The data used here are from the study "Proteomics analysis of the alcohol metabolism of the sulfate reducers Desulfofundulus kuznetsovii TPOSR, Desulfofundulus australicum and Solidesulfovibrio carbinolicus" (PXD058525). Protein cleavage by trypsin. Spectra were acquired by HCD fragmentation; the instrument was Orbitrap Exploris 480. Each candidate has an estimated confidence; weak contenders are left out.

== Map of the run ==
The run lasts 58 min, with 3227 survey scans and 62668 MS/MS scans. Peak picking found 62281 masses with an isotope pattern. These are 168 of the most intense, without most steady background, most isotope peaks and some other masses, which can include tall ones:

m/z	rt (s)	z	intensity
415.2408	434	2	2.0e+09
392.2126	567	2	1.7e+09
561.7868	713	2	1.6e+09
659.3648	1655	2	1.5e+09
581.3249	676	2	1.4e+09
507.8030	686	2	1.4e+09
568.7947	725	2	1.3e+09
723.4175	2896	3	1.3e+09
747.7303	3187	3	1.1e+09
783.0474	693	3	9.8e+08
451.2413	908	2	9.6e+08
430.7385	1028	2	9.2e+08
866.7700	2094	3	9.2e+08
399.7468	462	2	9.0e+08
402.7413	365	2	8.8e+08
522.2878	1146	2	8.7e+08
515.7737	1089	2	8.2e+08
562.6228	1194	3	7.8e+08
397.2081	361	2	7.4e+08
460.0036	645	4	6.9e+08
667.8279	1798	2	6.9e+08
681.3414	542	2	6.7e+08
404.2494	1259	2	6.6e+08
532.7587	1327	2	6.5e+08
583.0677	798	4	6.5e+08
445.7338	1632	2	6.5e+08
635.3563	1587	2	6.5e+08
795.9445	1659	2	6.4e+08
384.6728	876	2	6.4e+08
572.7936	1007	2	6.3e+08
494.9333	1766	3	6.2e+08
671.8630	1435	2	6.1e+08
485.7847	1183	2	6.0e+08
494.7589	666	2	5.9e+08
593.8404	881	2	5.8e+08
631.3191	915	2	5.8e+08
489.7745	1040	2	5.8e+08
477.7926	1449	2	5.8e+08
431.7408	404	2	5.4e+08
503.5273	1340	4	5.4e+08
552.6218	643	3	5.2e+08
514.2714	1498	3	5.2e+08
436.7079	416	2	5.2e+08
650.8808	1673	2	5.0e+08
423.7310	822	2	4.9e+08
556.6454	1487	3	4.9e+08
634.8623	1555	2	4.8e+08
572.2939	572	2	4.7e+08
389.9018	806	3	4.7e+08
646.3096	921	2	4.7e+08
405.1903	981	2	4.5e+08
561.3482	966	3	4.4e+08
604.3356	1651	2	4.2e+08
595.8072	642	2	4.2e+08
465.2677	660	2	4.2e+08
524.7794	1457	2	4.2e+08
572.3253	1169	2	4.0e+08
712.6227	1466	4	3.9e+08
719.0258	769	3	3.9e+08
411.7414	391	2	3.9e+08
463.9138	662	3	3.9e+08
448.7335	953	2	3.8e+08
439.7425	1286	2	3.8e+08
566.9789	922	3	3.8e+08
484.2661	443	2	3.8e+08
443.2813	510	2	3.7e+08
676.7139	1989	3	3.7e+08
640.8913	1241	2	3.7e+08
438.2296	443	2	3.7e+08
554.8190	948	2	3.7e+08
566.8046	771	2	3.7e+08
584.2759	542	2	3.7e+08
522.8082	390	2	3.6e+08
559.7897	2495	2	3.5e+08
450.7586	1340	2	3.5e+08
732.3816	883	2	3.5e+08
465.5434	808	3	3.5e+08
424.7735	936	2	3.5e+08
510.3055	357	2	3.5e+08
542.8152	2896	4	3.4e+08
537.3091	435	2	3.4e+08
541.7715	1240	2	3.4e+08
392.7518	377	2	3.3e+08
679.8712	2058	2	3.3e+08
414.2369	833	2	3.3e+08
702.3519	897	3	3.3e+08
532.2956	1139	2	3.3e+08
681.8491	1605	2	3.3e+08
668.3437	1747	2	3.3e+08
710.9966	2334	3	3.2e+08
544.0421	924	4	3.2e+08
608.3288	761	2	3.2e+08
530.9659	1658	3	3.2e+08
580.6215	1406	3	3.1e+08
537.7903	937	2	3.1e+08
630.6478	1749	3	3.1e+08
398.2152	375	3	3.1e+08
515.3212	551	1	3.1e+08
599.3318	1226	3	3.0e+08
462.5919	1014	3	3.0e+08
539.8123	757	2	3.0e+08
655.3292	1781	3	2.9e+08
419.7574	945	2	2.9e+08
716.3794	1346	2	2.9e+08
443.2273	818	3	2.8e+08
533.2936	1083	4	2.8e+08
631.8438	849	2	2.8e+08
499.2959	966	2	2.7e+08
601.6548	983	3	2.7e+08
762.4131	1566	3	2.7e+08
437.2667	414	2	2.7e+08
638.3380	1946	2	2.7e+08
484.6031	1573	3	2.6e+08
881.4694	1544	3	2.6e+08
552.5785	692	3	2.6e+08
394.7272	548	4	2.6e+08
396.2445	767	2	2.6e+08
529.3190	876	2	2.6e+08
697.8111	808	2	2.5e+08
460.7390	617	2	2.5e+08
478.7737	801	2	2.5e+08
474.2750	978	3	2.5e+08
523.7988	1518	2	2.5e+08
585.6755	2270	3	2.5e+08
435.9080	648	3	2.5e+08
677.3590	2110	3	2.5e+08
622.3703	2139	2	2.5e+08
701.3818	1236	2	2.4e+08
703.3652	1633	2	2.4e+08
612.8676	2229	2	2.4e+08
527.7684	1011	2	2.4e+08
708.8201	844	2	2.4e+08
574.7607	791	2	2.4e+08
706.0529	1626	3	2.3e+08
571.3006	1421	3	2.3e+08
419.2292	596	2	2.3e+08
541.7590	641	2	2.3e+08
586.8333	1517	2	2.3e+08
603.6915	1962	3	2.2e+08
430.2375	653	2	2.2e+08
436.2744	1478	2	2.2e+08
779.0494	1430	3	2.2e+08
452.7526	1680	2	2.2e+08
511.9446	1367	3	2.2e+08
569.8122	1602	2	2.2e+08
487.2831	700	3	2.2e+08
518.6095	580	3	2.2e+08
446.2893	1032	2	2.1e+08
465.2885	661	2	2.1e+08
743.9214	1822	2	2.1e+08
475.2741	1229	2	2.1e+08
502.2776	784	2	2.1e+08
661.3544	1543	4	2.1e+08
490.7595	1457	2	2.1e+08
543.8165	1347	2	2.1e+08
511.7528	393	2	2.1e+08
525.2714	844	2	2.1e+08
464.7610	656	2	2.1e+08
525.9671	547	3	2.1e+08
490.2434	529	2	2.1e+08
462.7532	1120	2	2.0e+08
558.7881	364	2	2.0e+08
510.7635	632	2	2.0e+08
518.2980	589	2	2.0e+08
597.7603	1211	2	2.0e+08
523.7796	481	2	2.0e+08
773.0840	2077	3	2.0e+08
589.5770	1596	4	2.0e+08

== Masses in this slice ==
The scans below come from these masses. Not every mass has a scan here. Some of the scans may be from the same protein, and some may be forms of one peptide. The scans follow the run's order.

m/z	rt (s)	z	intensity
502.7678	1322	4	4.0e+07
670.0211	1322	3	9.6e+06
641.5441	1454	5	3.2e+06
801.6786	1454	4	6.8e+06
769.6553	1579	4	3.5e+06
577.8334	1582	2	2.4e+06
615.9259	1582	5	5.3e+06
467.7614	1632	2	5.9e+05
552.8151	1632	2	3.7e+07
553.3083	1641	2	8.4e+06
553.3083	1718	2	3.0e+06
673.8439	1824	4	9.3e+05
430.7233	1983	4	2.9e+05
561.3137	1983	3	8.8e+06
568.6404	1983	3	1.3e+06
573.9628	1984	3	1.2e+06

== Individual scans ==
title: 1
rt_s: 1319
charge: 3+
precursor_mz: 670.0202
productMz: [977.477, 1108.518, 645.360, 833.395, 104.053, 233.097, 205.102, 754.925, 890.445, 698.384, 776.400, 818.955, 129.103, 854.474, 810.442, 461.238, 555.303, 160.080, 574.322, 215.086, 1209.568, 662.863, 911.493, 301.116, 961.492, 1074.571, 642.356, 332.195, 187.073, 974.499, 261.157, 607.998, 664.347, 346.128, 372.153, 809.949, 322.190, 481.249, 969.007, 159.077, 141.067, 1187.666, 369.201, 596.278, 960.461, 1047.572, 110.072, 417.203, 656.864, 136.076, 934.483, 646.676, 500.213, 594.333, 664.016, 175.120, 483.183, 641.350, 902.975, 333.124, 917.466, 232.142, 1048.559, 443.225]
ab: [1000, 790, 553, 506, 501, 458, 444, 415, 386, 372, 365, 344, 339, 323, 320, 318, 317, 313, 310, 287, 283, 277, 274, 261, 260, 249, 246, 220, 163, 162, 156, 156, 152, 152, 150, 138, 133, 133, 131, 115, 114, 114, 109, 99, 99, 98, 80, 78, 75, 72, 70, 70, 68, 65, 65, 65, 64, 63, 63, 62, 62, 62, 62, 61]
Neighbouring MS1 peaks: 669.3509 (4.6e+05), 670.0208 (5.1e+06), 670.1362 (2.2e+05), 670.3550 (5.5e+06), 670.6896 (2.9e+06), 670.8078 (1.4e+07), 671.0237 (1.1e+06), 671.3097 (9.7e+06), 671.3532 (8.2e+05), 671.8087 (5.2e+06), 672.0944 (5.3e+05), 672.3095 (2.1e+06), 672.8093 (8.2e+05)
Best match: ADNAQLAHLLKYDSVHGR (99%)
Protein: Glyceraldehyde-3-phosphate dehydrogenase (gap, A0A4P6HKA0, Solidesulfovibrio carbinolicus)
Peak identities: [(110.072, "imm. H"), (136.076, "imm. Y"), (159.077, "a2"), (175.120, "y1"), (187.073, "b2"), (232.142, "y2"), (301.116, "b3"), (322.190, "LAH internal"), (369.201, "y3"), (372.153, "b4"), (417.203, "y7(2+)"), (481.249, "y8(2+)"), (483.183, "b5-NH3"), (500.213, "b5"), (555.303, "y5"), (594.333, "y10(2+)"), (607.998, "y16(3+)"), (662.863, "y11(2+)"), (664.016, "parent-H2O(3+)"), (664.347, "parent-NH3(3+)"), (698.384, "y12(2+)"), (754.925, "y13(2+)"), (809.949, "y14-H2O(2+)"), (810.442, "y14-NH3(2+)"), (818.955, "y14(2+)"), (833.395, "y7"), (854.474, "y15(2+)"), (902.975, "y16-NH3(2+)"), (911.493, "y16(2+)"), (917.466, "b17(2+)"), (934.483, "b9"), (961.492, "y8"), (969.007, "y17(2+)"), (1047.572, "b10"), (1074.571, "y9"), (1187.666, "y10")]
Another precursor seems to contribute: MTMSNMAIEAGGK (2+), giving b2 233.097, y3 261.157, y4 332.195, y5 461.238, y6 574.322, y7 645.360, y8 776.400, y9 890.445, y10 977.477, y11 1108.518, y12 1209.568

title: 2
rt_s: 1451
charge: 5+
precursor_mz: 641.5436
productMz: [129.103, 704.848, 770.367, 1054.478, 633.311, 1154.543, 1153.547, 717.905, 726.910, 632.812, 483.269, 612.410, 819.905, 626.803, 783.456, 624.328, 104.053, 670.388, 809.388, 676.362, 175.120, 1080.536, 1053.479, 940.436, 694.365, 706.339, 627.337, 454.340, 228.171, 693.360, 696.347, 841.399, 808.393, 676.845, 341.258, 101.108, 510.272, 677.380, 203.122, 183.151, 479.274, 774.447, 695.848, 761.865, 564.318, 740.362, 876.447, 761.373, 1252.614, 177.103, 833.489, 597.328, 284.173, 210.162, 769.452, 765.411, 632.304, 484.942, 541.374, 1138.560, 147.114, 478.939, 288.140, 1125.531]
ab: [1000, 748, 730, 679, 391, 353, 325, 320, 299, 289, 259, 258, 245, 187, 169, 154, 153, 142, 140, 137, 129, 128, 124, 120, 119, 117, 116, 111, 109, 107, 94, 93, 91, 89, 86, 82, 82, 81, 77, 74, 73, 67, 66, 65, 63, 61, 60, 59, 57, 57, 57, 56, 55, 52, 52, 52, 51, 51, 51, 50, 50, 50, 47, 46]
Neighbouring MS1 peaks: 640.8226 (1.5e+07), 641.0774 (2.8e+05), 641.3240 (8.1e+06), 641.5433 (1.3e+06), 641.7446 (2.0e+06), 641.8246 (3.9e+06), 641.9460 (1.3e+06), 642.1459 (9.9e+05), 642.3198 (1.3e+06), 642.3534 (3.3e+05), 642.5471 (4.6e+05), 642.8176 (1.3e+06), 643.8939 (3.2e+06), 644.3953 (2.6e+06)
Best match: KVIISAPGKNEDVTIVMGVNDDELRPEHK (99%)
Protein: Glyceraldehyde-3-phosphate dehydrogenase (gap, A0A4P6HKA0, Solidesulfovibrio carbinolicus)
Peak identities: [(101.108, "a1"), (104.053, "imm. M"), (129.103, "y1-H2O"), (147.114, "y1"), (210.162, "b2-H2O"), (228.171, "b2"), (284.173, "y2"), (288.140, "VMG internal"), (341.258, "b3"), (454.340, "b4"), (484.942, "b14(3+)"), (510.272, "y4"), (541.374, "b5"), (612.410, "b6"), (626.803, "y10(2+)"), (695.848, "y12-H2O(2+)"), (696.347, "y12-NH3(2+)"), (704.848, "y12(2+)"), (717.905, "b14-H2O(2+)"), (726.910, "b14(2+)"), (761.373, "y13-H2O(2+)"), (761.865, "y13-NH3(2+)"), (770.367, "y13(2+)"), (774.447, "b15-H2O(2+)"), (783.456, "b15(2+)"), (819.905, "y14(2+)"), (876.447, "y15(2+)"), (1138.560, "y9"), (1252.614, "y10")]
Another precursor seems to contribute: KVNMDEFLER (2+), giving y1 175.120, y4 564.318, y5 693.360, y6 808.393, y8 1053.479

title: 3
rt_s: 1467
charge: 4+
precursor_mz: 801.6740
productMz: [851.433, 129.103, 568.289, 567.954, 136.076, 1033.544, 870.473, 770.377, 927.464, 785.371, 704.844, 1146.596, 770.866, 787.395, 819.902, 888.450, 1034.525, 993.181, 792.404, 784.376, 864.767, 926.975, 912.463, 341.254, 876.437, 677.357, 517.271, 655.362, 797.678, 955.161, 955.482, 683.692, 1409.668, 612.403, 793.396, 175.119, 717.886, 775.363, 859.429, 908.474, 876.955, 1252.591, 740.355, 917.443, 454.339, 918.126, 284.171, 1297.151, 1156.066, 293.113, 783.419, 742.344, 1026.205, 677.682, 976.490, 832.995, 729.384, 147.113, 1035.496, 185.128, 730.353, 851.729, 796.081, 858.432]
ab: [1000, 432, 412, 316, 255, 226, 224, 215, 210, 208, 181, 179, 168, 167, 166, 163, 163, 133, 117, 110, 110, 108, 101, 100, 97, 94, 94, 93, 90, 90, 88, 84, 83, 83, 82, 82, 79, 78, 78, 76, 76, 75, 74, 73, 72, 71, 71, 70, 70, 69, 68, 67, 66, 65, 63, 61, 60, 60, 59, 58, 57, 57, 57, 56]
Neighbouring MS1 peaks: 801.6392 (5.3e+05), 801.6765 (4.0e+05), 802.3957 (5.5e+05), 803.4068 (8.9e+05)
Same neutral mass as scan 2, in a different charge state and at about the same time. The peaks in common include that scan's b6, y1, y2, y10, y12(2+), y13(2+), y14(2+) and y15(2+).
Best match: KVIISAPGKNEDVTIVMGVNDDELRPEHK (90%)
Protein: Glyceraldehyde-3-phosphate dehydrogenase (gap, A0A4P6HKA0, Solidesulfovibrio carbinolicus)
Peak identities: [(129.103, "y1-H2O"), (147.113, "y1"), (284.171, "y2"), (341.254, "b3"), (454.339, "b4"), (612.403, "b6"), (704.844, "y12(2+)"), (770.377, "y13(2+)"), (819.902, "y14(2+)"), (832.995, "b16(2+)"), (864.767, "y23(3+)"), (876.437, "y15(2+)"), (888.450, "y24(3+)"), (917.443, "y25(3+)"), (926.975, "y16(2+)"), (955.161, "y26(3+)"), (976.490, "y17(2+)"), (1252.591, "y10")]

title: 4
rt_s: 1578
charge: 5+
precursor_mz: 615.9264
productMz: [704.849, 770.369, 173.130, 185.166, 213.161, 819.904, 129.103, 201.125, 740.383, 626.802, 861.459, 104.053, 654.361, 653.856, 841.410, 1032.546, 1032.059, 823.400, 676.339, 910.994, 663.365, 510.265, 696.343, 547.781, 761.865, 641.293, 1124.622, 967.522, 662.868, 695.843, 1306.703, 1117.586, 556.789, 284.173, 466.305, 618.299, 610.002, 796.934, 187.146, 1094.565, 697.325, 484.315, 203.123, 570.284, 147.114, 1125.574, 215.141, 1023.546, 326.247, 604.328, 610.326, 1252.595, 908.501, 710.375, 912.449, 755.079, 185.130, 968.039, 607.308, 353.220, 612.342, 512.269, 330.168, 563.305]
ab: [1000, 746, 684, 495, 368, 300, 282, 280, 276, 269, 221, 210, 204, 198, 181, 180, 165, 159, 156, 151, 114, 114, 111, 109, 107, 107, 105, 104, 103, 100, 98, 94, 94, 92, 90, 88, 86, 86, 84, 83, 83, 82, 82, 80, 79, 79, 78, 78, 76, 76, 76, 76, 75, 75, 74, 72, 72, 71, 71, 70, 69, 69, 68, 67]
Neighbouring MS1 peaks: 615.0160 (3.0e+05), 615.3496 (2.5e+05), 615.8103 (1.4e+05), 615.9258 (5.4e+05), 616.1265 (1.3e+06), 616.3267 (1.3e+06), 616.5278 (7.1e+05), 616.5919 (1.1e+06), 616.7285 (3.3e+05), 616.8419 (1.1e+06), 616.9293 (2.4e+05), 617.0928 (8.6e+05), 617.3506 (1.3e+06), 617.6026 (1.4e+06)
Compared with scan 3, the neutral mass is about 128.07 Da lighter. Recurring here: that scan's y1, y2, y10, y12(2+), y13(2+) and y14(2+).
Best match: VIISAPGKNEDVTIVMGVNDDELRPEHK (99%)
Protein: Glyceraldehyde-3-phosphate dehydrogenase (gap, A0A4P6HKA0, Solidesulfovibrio carbinolicus)
Peak identities: [(104.053, "imm. M"), (129.103, "y1-H2O"), (147.114, "y1"), (173.130, "IS-CO internal"), (185.166, "a2"), (187.146, "TI-CO internal"), (201.125, "IS internal"), (213.161, "b2"), (215.141, "TI internal"), (284.173, "y2"), (326.247, "b3"), (466.305, "b5-H2O"), (484.315, "b5"), (510.265, "y4"), (512.269, "y8(2+)"), (612.342, "b12(2+)"), (626.802, "y10(2+)"), (641.293, "PGKNED internal"), (653.856, "b13-H2O(2+)"), (654.361, "b13-H2O(2+) M+1"), (662.868, "b13(2+)"), (663.365, "b13(2+) M+1"), (676.339, "y11(2+)"), (695.843, "y12-H2O(2+)"), (696.343, "y12-NH3(2+)"), (704.849, "y12(2+)"), (761.865, "y13-NH3(2+)"), (770.369, "y13(2+)"), (819.904, "y14(2+)"), (908.501, "y7"), (1252.595, "y10"), (1306.703, "b13-H2O")]

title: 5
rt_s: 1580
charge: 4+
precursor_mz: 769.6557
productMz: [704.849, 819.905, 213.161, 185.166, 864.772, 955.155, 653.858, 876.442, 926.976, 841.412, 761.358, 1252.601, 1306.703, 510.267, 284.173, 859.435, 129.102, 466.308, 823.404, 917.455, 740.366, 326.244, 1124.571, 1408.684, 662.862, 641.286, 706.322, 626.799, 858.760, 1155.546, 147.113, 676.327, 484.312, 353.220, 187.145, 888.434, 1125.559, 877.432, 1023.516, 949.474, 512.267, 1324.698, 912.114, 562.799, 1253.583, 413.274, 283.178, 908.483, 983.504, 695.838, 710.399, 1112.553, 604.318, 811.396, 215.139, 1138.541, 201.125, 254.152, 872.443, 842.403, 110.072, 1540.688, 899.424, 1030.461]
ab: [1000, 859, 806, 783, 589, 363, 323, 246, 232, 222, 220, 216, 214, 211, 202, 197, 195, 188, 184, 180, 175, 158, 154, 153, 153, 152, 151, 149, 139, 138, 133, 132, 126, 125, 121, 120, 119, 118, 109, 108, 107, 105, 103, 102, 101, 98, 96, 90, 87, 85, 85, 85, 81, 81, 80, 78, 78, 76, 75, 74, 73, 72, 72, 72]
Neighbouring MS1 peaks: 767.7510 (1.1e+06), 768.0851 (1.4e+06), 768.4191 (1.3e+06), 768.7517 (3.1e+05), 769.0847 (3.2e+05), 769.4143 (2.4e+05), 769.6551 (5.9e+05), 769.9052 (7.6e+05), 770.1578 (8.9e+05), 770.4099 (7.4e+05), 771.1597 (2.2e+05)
Same neutral mass as scan 4, in a different charge state and at about the same time. Shared peaks include scan 4's y4, y7, y8(2+), y10, y10(2+), y11(2+), y12(2+) and y14(2+).
Best match: VIISAPGKNEDVTIVMGVNDDELRPEHK (99%)
Protein: Glyceraldehyde-3-phosphate dehydrogenase (gap, A0A4P6HKA0, Solidesulfovibrio carbinolicus)
Peak identities: [(110.072, "imm. H"), (129.102, "y1-H2O"), (147.113, "y1"), (185.166, "a2"), (187.145, "TI-CO internal"), (201.125, "IS internal"), (213.161, "b2"), (215.139, "TI internal"), (283.178, "PGK internal"), (284.173, "y2"), (326.244, "b3"), (413.274, "b4"), (466.308, "b5-H2O"), (484.312, "b5"), (510.267, "y4"), (512.267, "y8(2+)"), (562.799, "b11(2+)"), (626.799, "y10(2+)"), (641.286, "PGKNED internal"), (653.858, "b13-H2O(2+)"), (662.862, "b13(2+)"), (676.327, "y11(2+)"), (695.838, "y12-H2O(2+)"), (704.849, "y12(2+)"), (710.399, "b14-H2O(2+)"), (761.358, "y13-H2O(2+)"), (811.396, "y14-NH3(2+)"), (819.905, "y14(2+)"), (864.772, "y23(3+)"), (876.442, "y15(2+)"), (888.434, "y24(3+)"), (908.483, "y7"), (917.455, "y25(3+)"), (926.976, "y16(2+)"), (955.155, "y26(3+)"), (1023.516, "y8"), (1138.541, "y9"), (1155.546, "y20(2+)"), (1252.601, "y10"), (1306.703, "b13-H2O"), (1324.698, "b13"), (1408.684, "y12")]

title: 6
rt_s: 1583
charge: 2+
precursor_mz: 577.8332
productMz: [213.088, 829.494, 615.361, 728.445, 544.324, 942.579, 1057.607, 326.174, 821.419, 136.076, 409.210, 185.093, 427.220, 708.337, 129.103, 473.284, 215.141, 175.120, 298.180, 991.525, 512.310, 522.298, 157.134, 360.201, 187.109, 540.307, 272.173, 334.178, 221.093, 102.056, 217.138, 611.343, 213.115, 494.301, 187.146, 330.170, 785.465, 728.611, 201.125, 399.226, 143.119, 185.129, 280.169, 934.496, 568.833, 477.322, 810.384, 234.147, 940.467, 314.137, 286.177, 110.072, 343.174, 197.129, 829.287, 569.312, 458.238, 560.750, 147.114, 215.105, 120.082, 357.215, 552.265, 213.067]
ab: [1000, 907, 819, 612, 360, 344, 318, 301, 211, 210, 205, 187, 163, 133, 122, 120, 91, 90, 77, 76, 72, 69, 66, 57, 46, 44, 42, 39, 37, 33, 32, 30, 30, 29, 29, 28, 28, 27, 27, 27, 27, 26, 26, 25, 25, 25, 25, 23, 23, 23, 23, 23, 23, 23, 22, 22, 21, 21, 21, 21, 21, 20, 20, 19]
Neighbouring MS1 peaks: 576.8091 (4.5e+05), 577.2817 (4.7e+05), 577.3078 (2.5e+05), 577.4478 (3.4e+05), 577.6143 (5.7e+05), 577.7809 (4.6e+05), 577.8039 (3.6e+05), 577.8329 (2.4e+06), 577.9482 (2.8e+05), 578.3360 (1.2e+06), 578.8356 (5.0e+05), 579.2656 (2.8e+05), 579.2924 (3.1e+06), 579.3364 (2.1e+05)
Best match: PDITLAAINAR (99%)
Protein: Glyceraldehyde-3-phosphate dehydrogenase (gap, A0A4P6HKA0, Solidesulfovibrio carbinolicus)
Peak identities: [(157.134, "LA-CO internal"), (175.120, "y1"), (185.093, "a2"), (185.129, "LA internal"), (187.146, "IT-CO internal"), (197.129, "IT-H2O internal"), (213.088, "b2"), (215.141, "IT internal"), (286.177, "TLA internal"), (298.180, "a3"), (326.174, "b3"), (330.170, "DIT internal"), (343.174, "y3-NH3"), (357.215, "TLAA internal"), (360.201, "y3"), (399.226, "a4"), (409.210, "b4-H2O"), (427.220, "b4"), (473.284, "y4"), (512.310, "a5"), (522.298, "b5-H2O"), (540.307, "b5"), (544.324, "y5"), (568.833, "parent-H2O(2+)"), (611.343, "b6"), (615.361, "y6"), (728.445, "y7"), (829.494, "y8"), (942.579, "y9"), (1057.607, "y10")]

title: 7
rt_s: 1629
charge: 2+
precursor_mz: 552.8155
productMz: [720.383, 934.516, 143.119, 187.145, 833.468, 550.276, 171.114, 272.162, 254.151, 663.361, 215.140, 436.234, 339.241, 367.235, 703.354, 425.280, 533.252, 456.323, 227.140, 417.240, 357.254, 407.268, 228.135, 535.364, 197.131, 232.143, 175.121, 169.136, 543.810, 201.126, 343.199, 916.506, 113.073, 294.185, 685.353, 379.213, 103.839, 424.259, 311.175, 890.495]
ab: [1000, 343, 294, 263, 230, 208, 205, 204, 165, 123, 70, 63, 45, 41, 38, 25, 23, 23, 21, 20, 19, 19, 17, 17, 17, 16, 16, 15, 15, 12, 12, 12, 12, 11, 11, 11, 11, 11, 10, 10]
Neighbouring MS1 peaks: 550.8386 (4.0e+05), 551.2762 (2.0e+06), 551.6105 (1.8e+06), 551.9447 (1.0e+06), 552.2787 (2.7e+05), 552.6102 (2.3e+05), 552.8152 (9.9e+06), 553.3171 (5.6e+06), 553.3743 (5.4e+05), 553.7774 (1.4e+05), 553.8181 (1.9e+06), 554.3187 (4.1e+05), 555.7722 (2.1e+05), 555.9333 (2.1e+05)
Best match: AVTIGINGFGR (99%)
Protein: Glyceraldehyde-3-phosphate dehydrogenase (gap, A0A4P6HKA0, Solidesulfovibrio carbinolicus)
Peak identities: [(143.119, "a2"), (171.114, "b2"), (175.121, "y1"), (187.145, "TI-CO internal"), (197.131, "TI-H2O internal"), (201.126, "VT internal"), (215.140, "TI internal"), (228.135, "IN internal"), (232.143, "y2"), (254.151, "b3-H2O"), (272.162, "b3"), (367.235, "b4-H2O"), (379.213, "y3"), (417.240, "y8(2+)"), (424.259, "b5-H2O"), (436.234, "y4"), (533.252, "y5-NH3"), (543.810, "parent-H2O(2+)"), (550.276, "y5"), (663.361, "y6"), (703.354, "y7-NH3"), (720.383, "y7"), (833.468, "y8"), (916.506, "y9-H2O"), (934.516, "y9")]

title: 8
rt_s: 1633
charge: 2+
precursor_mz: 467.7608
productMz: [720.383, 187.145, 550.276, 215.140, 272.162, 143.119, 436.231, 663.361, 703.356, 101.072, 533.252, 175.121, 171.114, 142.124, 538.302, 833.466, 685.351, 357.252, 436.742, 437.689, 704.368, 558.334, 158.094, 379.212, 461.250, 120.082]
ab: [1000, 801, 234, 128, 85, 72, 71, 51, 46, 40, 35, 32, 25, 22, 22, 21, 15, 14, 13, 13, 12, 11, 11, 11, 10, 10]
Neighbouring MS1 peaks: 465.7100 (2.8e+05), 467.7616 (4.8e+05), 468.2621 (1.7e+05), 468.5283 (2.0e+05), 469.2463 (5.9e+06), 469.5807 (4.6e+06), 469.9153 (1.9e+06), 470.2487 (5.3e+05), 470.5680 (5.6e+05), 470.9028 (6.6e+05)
Compared with scan 7, the neutral mass is about 170.11 Da lighter. The two peak together, so the shorter may have broken off the longer in the ion source. Recurring here: that scan's y1, y3, y4, y5, y6, y7 and y8.
Best match: TIGINGFGR (99%)
Protein: Glyceraldehyde-3-phosphate dehydrogenase (gap, A0A4P6HKA0, Solidesulfovibrio carbinolicus)
Peak identities: [(120.082, "imm. F"), (143.119, "IG-CO internal"), (158.094, "y1-NH3"), (171.114, "IG internal"), (175.121, "y1"), (187.145, "a2"), (215.140, "b2"), (272.162, "b3"), (379.212, "y3"), (436.231, "y4"), (533.252, "y5-NH3"), (538.302, "b6-H2O"), (550.276, "y5"), (663.361, "y6"), (703.356, "y7-NH3"), (720.383, "y7"), (833.466, "y8")]

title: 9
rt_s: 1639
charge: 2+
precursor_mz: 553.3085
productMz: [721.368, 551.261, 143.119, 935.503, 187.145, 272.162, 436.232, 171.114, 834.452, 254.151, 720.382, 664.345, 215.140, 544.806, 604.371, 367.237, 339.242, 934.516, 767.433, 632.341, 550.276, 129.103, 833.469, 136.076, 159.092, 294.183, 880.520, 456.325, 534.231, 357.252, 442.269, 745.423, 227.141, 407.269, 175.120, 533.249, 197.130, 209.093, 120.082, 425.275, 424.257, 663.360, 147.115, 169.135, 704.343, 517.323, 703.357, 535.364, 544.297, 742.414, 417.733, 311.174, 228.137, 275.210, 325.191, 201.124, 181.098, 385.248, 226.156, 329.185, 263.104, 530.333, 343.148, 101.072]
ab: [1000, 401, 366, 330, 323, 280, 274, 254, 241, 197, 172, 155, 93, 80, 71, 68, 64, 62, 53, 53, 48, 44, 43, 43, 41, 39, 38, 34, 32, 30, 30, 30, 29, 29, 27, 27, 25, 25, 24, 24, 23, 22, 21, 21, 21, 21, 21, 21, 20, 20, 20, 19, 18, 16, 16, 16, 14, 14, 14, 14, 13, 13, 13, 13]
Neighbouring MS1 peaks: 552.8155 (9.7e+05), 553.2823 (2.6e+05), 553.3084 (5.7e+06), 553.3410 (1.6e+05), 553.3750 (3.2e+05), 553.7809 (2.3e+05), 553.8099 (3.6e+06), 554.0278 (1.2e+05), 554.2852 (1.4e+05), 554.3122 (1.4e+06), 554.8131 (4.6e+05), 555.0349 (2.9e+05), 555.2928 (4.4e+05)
Against scan 7, the neutral mass is about 0.99 Da heavier. Recurring here: that scan's b2, b3, y1 and y4. Moved by the same mass, divided by the ion's charge: that scan's y5 to 551.261, y6 to 664.345, y7 to 721.368, y8 to 834.452, y8(2+) to 417.733.
Best match: AVTIGIN(+0.98)GFGR (99%)
Protein: Glyceraldehyde-3-phosphate dehydrogenase (gap, A0A4P6HKA0, Solidesulfovibrio carbinolicus)
Peak identities: [(120.082, "imm. F"), (143.119, "a2"), (171.114, "b2"), (175.120, "y1"), (187.145, "TI-CO internal"), (197.130, "TI-H2O internal"), (201.124, "VT internal"), (215.140, "TI internal"), (254.151, "b3-H2O"), (272.162, "b3"), (357.252, "a4"), (367.237, "b4-H2O"), (385.248, "b4"), (417.733, "y8(2+)"), (424.257, "b5-H2O"), (436.232, "y4"), (442.269, "b5"), (534.231, "y5-NH3"), (544.297, "parent-H2O(2+)"), (551.261, "y5"), (664.345, "y6"), (704.343, "y7-NH3"), (721.368, "y7"), (834.452, "y8"), (935.503, "y9")]

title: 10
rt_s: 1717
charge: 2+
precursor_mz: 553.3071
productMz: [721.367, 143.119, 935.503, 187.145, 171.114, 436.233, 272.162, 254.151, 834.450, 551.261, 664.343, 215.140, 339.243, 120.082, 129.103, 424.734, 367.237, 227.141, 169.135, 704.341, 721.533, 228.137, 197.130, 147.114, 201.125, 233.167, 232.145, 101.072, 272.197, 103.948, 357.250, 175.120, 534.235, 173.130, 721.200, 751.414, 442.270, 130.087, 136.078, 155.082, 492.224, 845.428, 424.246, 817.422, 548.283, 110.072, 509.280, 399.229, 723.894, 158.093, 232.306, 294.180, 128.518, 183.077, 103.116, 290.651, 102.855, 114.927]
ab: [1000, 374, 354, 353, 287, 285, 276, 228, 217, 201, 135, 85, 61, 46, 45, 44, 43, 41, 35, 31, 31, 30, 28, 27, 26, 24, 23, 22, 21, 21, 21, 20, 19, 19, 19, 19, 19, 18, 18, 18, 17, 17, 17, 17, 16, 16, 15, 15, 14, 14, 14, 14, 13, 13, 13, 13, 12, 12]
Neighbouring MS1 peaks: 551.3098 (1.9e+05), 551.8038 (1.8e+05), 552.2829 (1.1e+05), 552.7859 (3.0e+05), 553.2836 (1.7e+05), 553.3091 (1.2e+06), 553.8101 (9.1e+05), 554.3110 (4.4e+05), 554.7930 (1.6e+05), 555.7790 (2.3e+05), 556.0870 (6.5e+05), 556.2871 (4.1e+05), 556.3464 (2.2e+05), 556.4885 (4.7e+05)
Same precursor as scan 9. The peaks in common include scan 9's b5, y1, y4, y5, y6, y7, y8 and y9.
Best match: AVTIGIN(+0.98)GFGR (99%)
Protein: Glyceraldehyde-3-phosphate dehydrogenase (gap, A0A4P6HKA0, Solidesulfovibrio carbinolicus)
Peak identities: [(120.082, "imm. F"), (143.119, "a2"), (158.093, "y1-NH3"), (171.114, "b2"), (173.130, "VT-CO internal"), (175.120, "y1"), (187.145, "TI-CO internal"), (197.130, "TI-H2O internal"), (201.125, "VT internal"), (215.140, "TI internal"), (232.145, "y2"), (254.151, "b3-H2O"), (272.162, "b3"), (367.237, "b4-H2O"), (399.229, "IGIN(+0.98) internal"), (436.233, "y4"), (442.270, "b5"), (509.280, "y10-NH3(2+)"), (534.235, "y5-NH3"), (551.261, "y5"), (664.343, "y6"), (704.341, "y7-NH3"), (721.367, "y7"), (817.422, "y8-NH3"), (834.450, "y8"), (935.503, "y9")]

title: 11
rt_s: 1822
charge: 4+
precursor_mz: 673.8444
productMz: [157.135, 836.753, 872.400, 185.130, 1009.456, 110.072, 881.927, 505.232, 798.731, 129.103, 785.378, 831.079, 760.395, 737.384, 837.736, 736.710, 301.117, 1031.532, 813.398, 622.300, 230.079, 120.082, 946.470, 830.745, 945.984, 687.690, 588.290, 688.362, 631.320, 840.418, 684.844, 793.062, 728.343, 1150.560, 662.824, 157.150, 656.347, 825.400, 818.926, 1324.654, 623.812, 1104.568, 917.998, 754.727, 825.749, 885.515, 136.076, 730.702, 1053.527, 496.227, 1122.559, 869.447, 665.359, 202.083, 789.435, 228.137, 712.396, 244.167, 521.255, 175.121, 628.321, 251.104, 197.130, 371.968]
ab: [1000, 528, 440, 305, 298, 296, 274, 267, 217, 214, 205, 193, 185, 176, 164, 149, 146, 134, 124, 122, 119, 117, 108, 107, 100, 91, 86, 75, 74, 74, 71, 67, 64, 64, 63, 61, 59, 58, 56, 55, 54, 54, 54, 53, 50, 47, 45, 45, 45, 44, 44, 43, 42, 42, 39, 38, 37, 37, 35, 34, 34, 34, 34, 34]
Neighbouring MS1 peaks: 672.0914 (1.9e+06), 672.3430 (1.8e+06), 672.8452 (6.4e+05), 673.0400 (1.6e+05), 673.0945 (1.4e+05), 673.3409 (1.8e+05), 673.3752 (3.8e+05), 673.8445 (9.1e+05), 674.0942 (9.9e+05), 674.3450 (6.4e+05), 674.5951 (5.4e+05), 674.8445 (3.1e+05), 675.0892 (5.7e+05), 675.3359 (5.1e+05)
Best match: ALNDAFGIKHGLMTTIHSYTMSQR (99%)
Protein: Glyceraldehyde-3-phosphate dehydrogenase (gap, A0A4P6HKA0, Solidesulfovibrio carbinolicus)
Peak identities: [(110.072, "imm. H"), (120.082, "imm. F"), (136.076, "imm. Y"), (157.135, "a2"), (175.121, "y1"), (185.130, "b2"), (202.083, "ND-CO internal"), (228.137, "LN internal"), (230.079, "ND internal"), (251.104, "SY internal"), (301.117, "NDA internal"), (496.227, "y8-H2O(2+)"), (505.232, "y8(2+)"), (521.255, "y4"), (588.290, "y15(3+)"), (622.300, "y5"), (662.824, "y11(2+)"), (687.690, "y18(3+)"), (728.343, "y12(2+)"), (736.710, "y19(3+)"), (760.395, "y20(3+)"), (785.378, "b8-NH3"), (798.731, "y21(3+)"), (813.398, "y14(2+)"), (836.753, "y22(3+)"), (872.400, "y7"), (881.927, "y15(2+)"), (945.984, "y16(2+)"), (1009.456, "y8"), (1104.568, "y19(2+)"), (1122.559, "y9"), (1324.654, "y11")]

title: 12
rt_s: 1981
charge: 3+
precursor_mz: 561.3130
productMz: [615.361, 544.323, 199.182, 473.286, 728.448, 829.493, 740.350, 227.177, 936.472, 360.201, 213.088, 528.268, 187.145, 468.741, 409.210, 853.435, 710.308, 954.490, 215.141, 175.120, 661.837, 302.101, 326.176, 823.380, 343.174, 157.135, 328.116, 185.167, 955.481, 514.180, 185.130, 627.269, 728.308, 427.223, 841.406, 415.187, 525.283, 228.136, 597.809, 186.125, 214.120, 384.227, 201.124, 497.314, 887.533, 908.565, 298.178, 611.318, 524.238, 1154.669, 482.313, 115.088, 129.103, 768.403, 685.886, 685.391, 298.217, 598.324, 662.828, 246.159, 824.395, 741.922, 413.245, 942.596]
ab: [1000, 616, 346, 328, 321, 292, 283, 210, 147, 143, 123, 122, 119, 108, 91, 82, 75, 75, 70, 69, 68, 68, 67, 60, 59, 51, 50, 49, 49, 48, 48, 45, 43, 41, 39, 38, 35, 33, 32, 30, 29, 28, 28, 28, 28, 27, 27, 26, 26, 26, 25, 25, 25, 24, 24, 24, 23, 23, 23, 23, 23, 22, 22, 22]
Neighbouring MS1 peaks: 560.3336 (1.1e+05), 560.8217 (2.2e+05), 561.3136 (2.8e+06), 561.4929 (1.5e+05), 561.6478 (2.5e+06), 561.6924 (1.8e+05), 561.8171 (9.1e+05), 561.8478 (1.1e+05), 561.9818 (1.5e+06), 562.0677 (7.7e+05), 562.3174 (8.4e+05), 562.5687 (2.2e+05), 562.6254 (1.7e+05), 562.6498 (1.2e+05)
Relative to scan 6, this peptide measures about 527.27 Da heavier. Shared peaks include that scan's y1, y3, y4, y5, y6, y7 and y8. Moved by the same mass: that scan's b2 to 740.350 (b7 here), b3 to 853.435 (b8 here), b4 to 954.490 (b9 here).
Best match: LLADDPDITLAAINAR (99%)
Protein: Glyceraldehyde-3-phosphate dehydrogenase (gap, A0A4P6HKA0, Solidesulfovibrio carbinolicus)
Peak identities: [(157.135, "LA-CO internal"), (175.120, "y1"), (185.130, "LA internal"), (187.145, "IT-CO internal"), (199.182, "a2"), (213.088, "DP internal"), (215.141, "IT internal"), (227.177, "b2"), (228.136, "IN internal"), (246.159, "y2"), (298.217, "b3"), (302.101, "ADD internal"), (326.176, "PDI internal"), (328.116, "DDP internal"), (343.174, "y3-NH3"), (360.201, "y3"), (413.245, "b4"), (415.187, "LADD internal"), (427.223, "PDIT internal"), (473.286, "y4"), (528.268, "b5"), (544.323, "y5"), (615.361, "y6"), (728.448, "y7"), (740.350, "b7"), (829.493, "y8"), (853.435, "b8"), (936.472, "b9-H2O"), (954.490, "b9"), (1154.669, "y11")]

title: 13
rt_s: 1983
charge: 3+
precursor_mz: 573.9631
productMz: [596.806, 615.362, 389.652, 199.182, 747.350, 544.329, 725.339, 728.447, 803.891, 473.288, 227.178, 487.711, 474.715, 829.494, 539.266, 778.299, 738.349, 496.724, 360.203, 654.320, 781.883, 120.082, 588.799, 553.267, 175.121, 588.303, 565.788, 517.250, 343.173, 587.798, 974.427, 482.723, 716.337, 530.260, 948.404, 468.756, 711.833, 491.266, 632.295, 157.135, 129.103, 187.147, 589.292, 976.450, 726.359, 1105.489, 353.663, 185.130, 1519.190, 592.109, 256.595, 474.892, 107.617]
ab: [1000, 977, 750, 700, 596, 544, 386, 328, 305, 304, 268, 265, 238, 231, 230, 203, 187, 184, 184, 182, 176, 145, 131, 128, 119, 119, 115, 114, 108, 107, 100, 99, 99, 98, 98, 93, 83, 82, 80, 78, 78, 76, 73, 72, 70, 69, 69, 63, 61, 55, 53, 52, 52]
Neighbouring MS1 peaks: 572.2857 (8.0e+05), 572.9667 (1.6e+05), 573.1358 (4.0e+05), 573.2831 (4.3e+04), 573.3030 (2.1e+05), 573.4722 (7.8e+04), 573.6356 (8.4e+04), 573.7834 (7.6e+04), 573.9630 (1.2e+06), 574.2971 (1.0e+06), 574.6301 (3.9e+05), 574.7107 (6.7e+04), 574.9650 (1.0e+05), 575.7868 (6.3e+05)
Relative to scan 12, this peptide measures about 37.95 Da heavier. Shared peaks include that scan's b2, y1, y3, y4, y5, y6, y7 and y8. Moved by the same mass: scan 12's b7 to 778.299.
Best match: LLADDPDITLAAINAR with a calcium ion in place of two protons (+37.947 Da); the site is not settled (90%)
Protein: Glyceraldehyde-3-phosphate dehydrogenase (gap, A0A4P6HKA0, Solidesulfovibrio carbinolicus)
Peak identities: [(157.135, "LA-CO internal"), (175.121, "y1"), (185.130, "LA internal"), (199.182, "a2"), (227.178, "b2"), (343.173, "y3-NH3"), (360.203, "y3"), (473.288, "y4"), (474.892, "y13(3+)"), (539.266, "y10-H2O(2+)"), (544.329, "y5"), (587.798, "y11-H2O(2+)"), (588.303, "y11-NH3(2+)"), (588.799, "y11-NH3(2+) M+1"), (596.806, "y11(2+)"), (615.362, "y6"), (654.320, "y12(2+)"), (711.833, "y13(2+)"), (728.447, "y7"), (738.349, "y14-H2O(2+)"), (747.350, "y14(2+)"), (778.299, "b7"), (803.891, "y15(2+)"), (829.494, "y8"), (974.427, "b9-H2O")]

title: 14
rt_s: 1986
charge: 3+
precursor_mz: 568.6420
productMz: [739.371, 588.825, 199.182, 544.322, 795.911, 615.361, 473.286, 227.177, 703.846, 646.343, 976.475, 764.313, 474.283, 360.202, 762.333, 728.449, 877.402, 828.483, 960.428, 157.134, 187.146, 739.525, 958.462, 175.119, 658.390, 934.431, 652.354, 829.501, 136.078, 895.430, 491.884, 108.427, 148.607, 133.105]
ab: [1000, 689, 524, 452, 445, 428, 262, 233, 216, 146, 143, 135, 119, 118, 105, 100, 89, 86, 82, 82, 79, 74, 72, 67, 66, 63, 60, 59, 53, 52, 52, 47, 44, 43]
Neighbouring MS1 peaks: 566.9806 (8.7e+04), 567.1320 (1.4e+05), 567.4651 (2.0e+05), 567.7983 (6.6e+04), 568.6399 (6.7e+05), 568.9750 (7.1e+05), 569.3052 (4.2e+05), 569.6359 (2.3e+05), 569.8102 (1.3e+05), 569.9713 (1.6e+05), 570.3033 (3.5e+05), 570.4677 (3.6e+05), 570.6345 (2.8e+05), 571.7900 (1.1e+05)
Relative to scan 12, this peptide measures about 21.99 Da heavier. Shared peaks include scan 12's b2, y1, y3, y4, y5, y6, y7 and y8. Moved by the same mass: that scan's b7 to 762.333, b9 to 976.475.
Best match: LLADDPDITLAAINAR and a sodium ion in place of a proton (+21.982 Da), position not fixed by the fragments (90%)
Protein: Glyceraldehyde-3-phosphate dehydrogenase (gap, A0A4P6HKA0, Solidesulfovibrio carbinolicus)
Peak identities: [(175.119, "y1"), (199.182, "a2"), (227.177, "b2"), (360.202, "y3"), (473.286, "y4"), (544.322, "y5"), (588.825, "y11(2+)"), (615.361, "y6"), (646.343, "y12(2+)"), (703.846, "y13(2+)"), (728.449, "y7"), (739.371, "y14(2+)"), (762.333, "b7"), (795.911, "y15(2+)"), (829.501, "y8"), (958.462, "b9-H2O"), (976.475, "b9")]

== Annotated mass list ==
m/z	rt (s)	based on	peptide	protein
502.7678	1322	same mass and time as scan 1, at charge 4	ADNAQLAHLLKYDSVHGR	gap
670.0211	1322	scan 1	ADNAQLAHLLKYDSVHGR	gap
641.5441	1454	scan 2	KVIISAPGKNEDVTIVMGVNDDELRPEHK	gap
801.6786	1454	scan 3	KVIISAPGKNEDVTIVMGVNDDELRPEHK	gap
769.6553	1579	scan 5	VIISAPGKNEDVTIVMGVNDDELRPEHK	gap
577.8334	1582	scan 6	PDITLAAINAR	gap
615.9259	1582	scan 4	VIISAPGKNEDVTIVMGVNDDELRPEHK	gap
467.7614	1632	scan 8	TIGINGFGR	gap
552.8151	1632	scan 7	AVTIGINGFGR	gap
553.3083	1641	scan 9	AVTIGIN(+0.98)GFGR	gap
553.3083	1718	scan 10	AVTIGIN(+0.98)GFGR	gap
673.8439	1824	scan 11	ALNDAFGIKHGLMTTIHSYTMSQR	gap
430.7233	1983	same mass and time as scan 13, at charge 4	LLADDPDITLAAINAR, carrying a calcium ion in place of two protons (+37.947 Da) at an undetermined site	gap
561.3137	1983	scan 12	LLADDPDITLAAINAR	gap
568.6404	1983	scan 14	LLADDPDITLAAINAR plus a sodium ion in place of a proton (+21.982 Da), site not determined	gap
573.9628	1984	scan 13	LLADDPDITLAAINAR with a calcium ion in place of two protons (+37.947 Da); the site is not settled	gap

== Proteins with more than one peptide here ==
- Scans 1, 2, 3, 4, 5, 6, 7, 8, 9, 10, 11, 12, 13 and 14: 8 peptides of Glyceraldehyde-3-phosphate dehydrogenase (gap, A0A4P6HKA0, Solidesulfovibrio carbinolicus). These scans cover residues 2-12, 20-53, 115-143 and 161-184 of its 327 residues.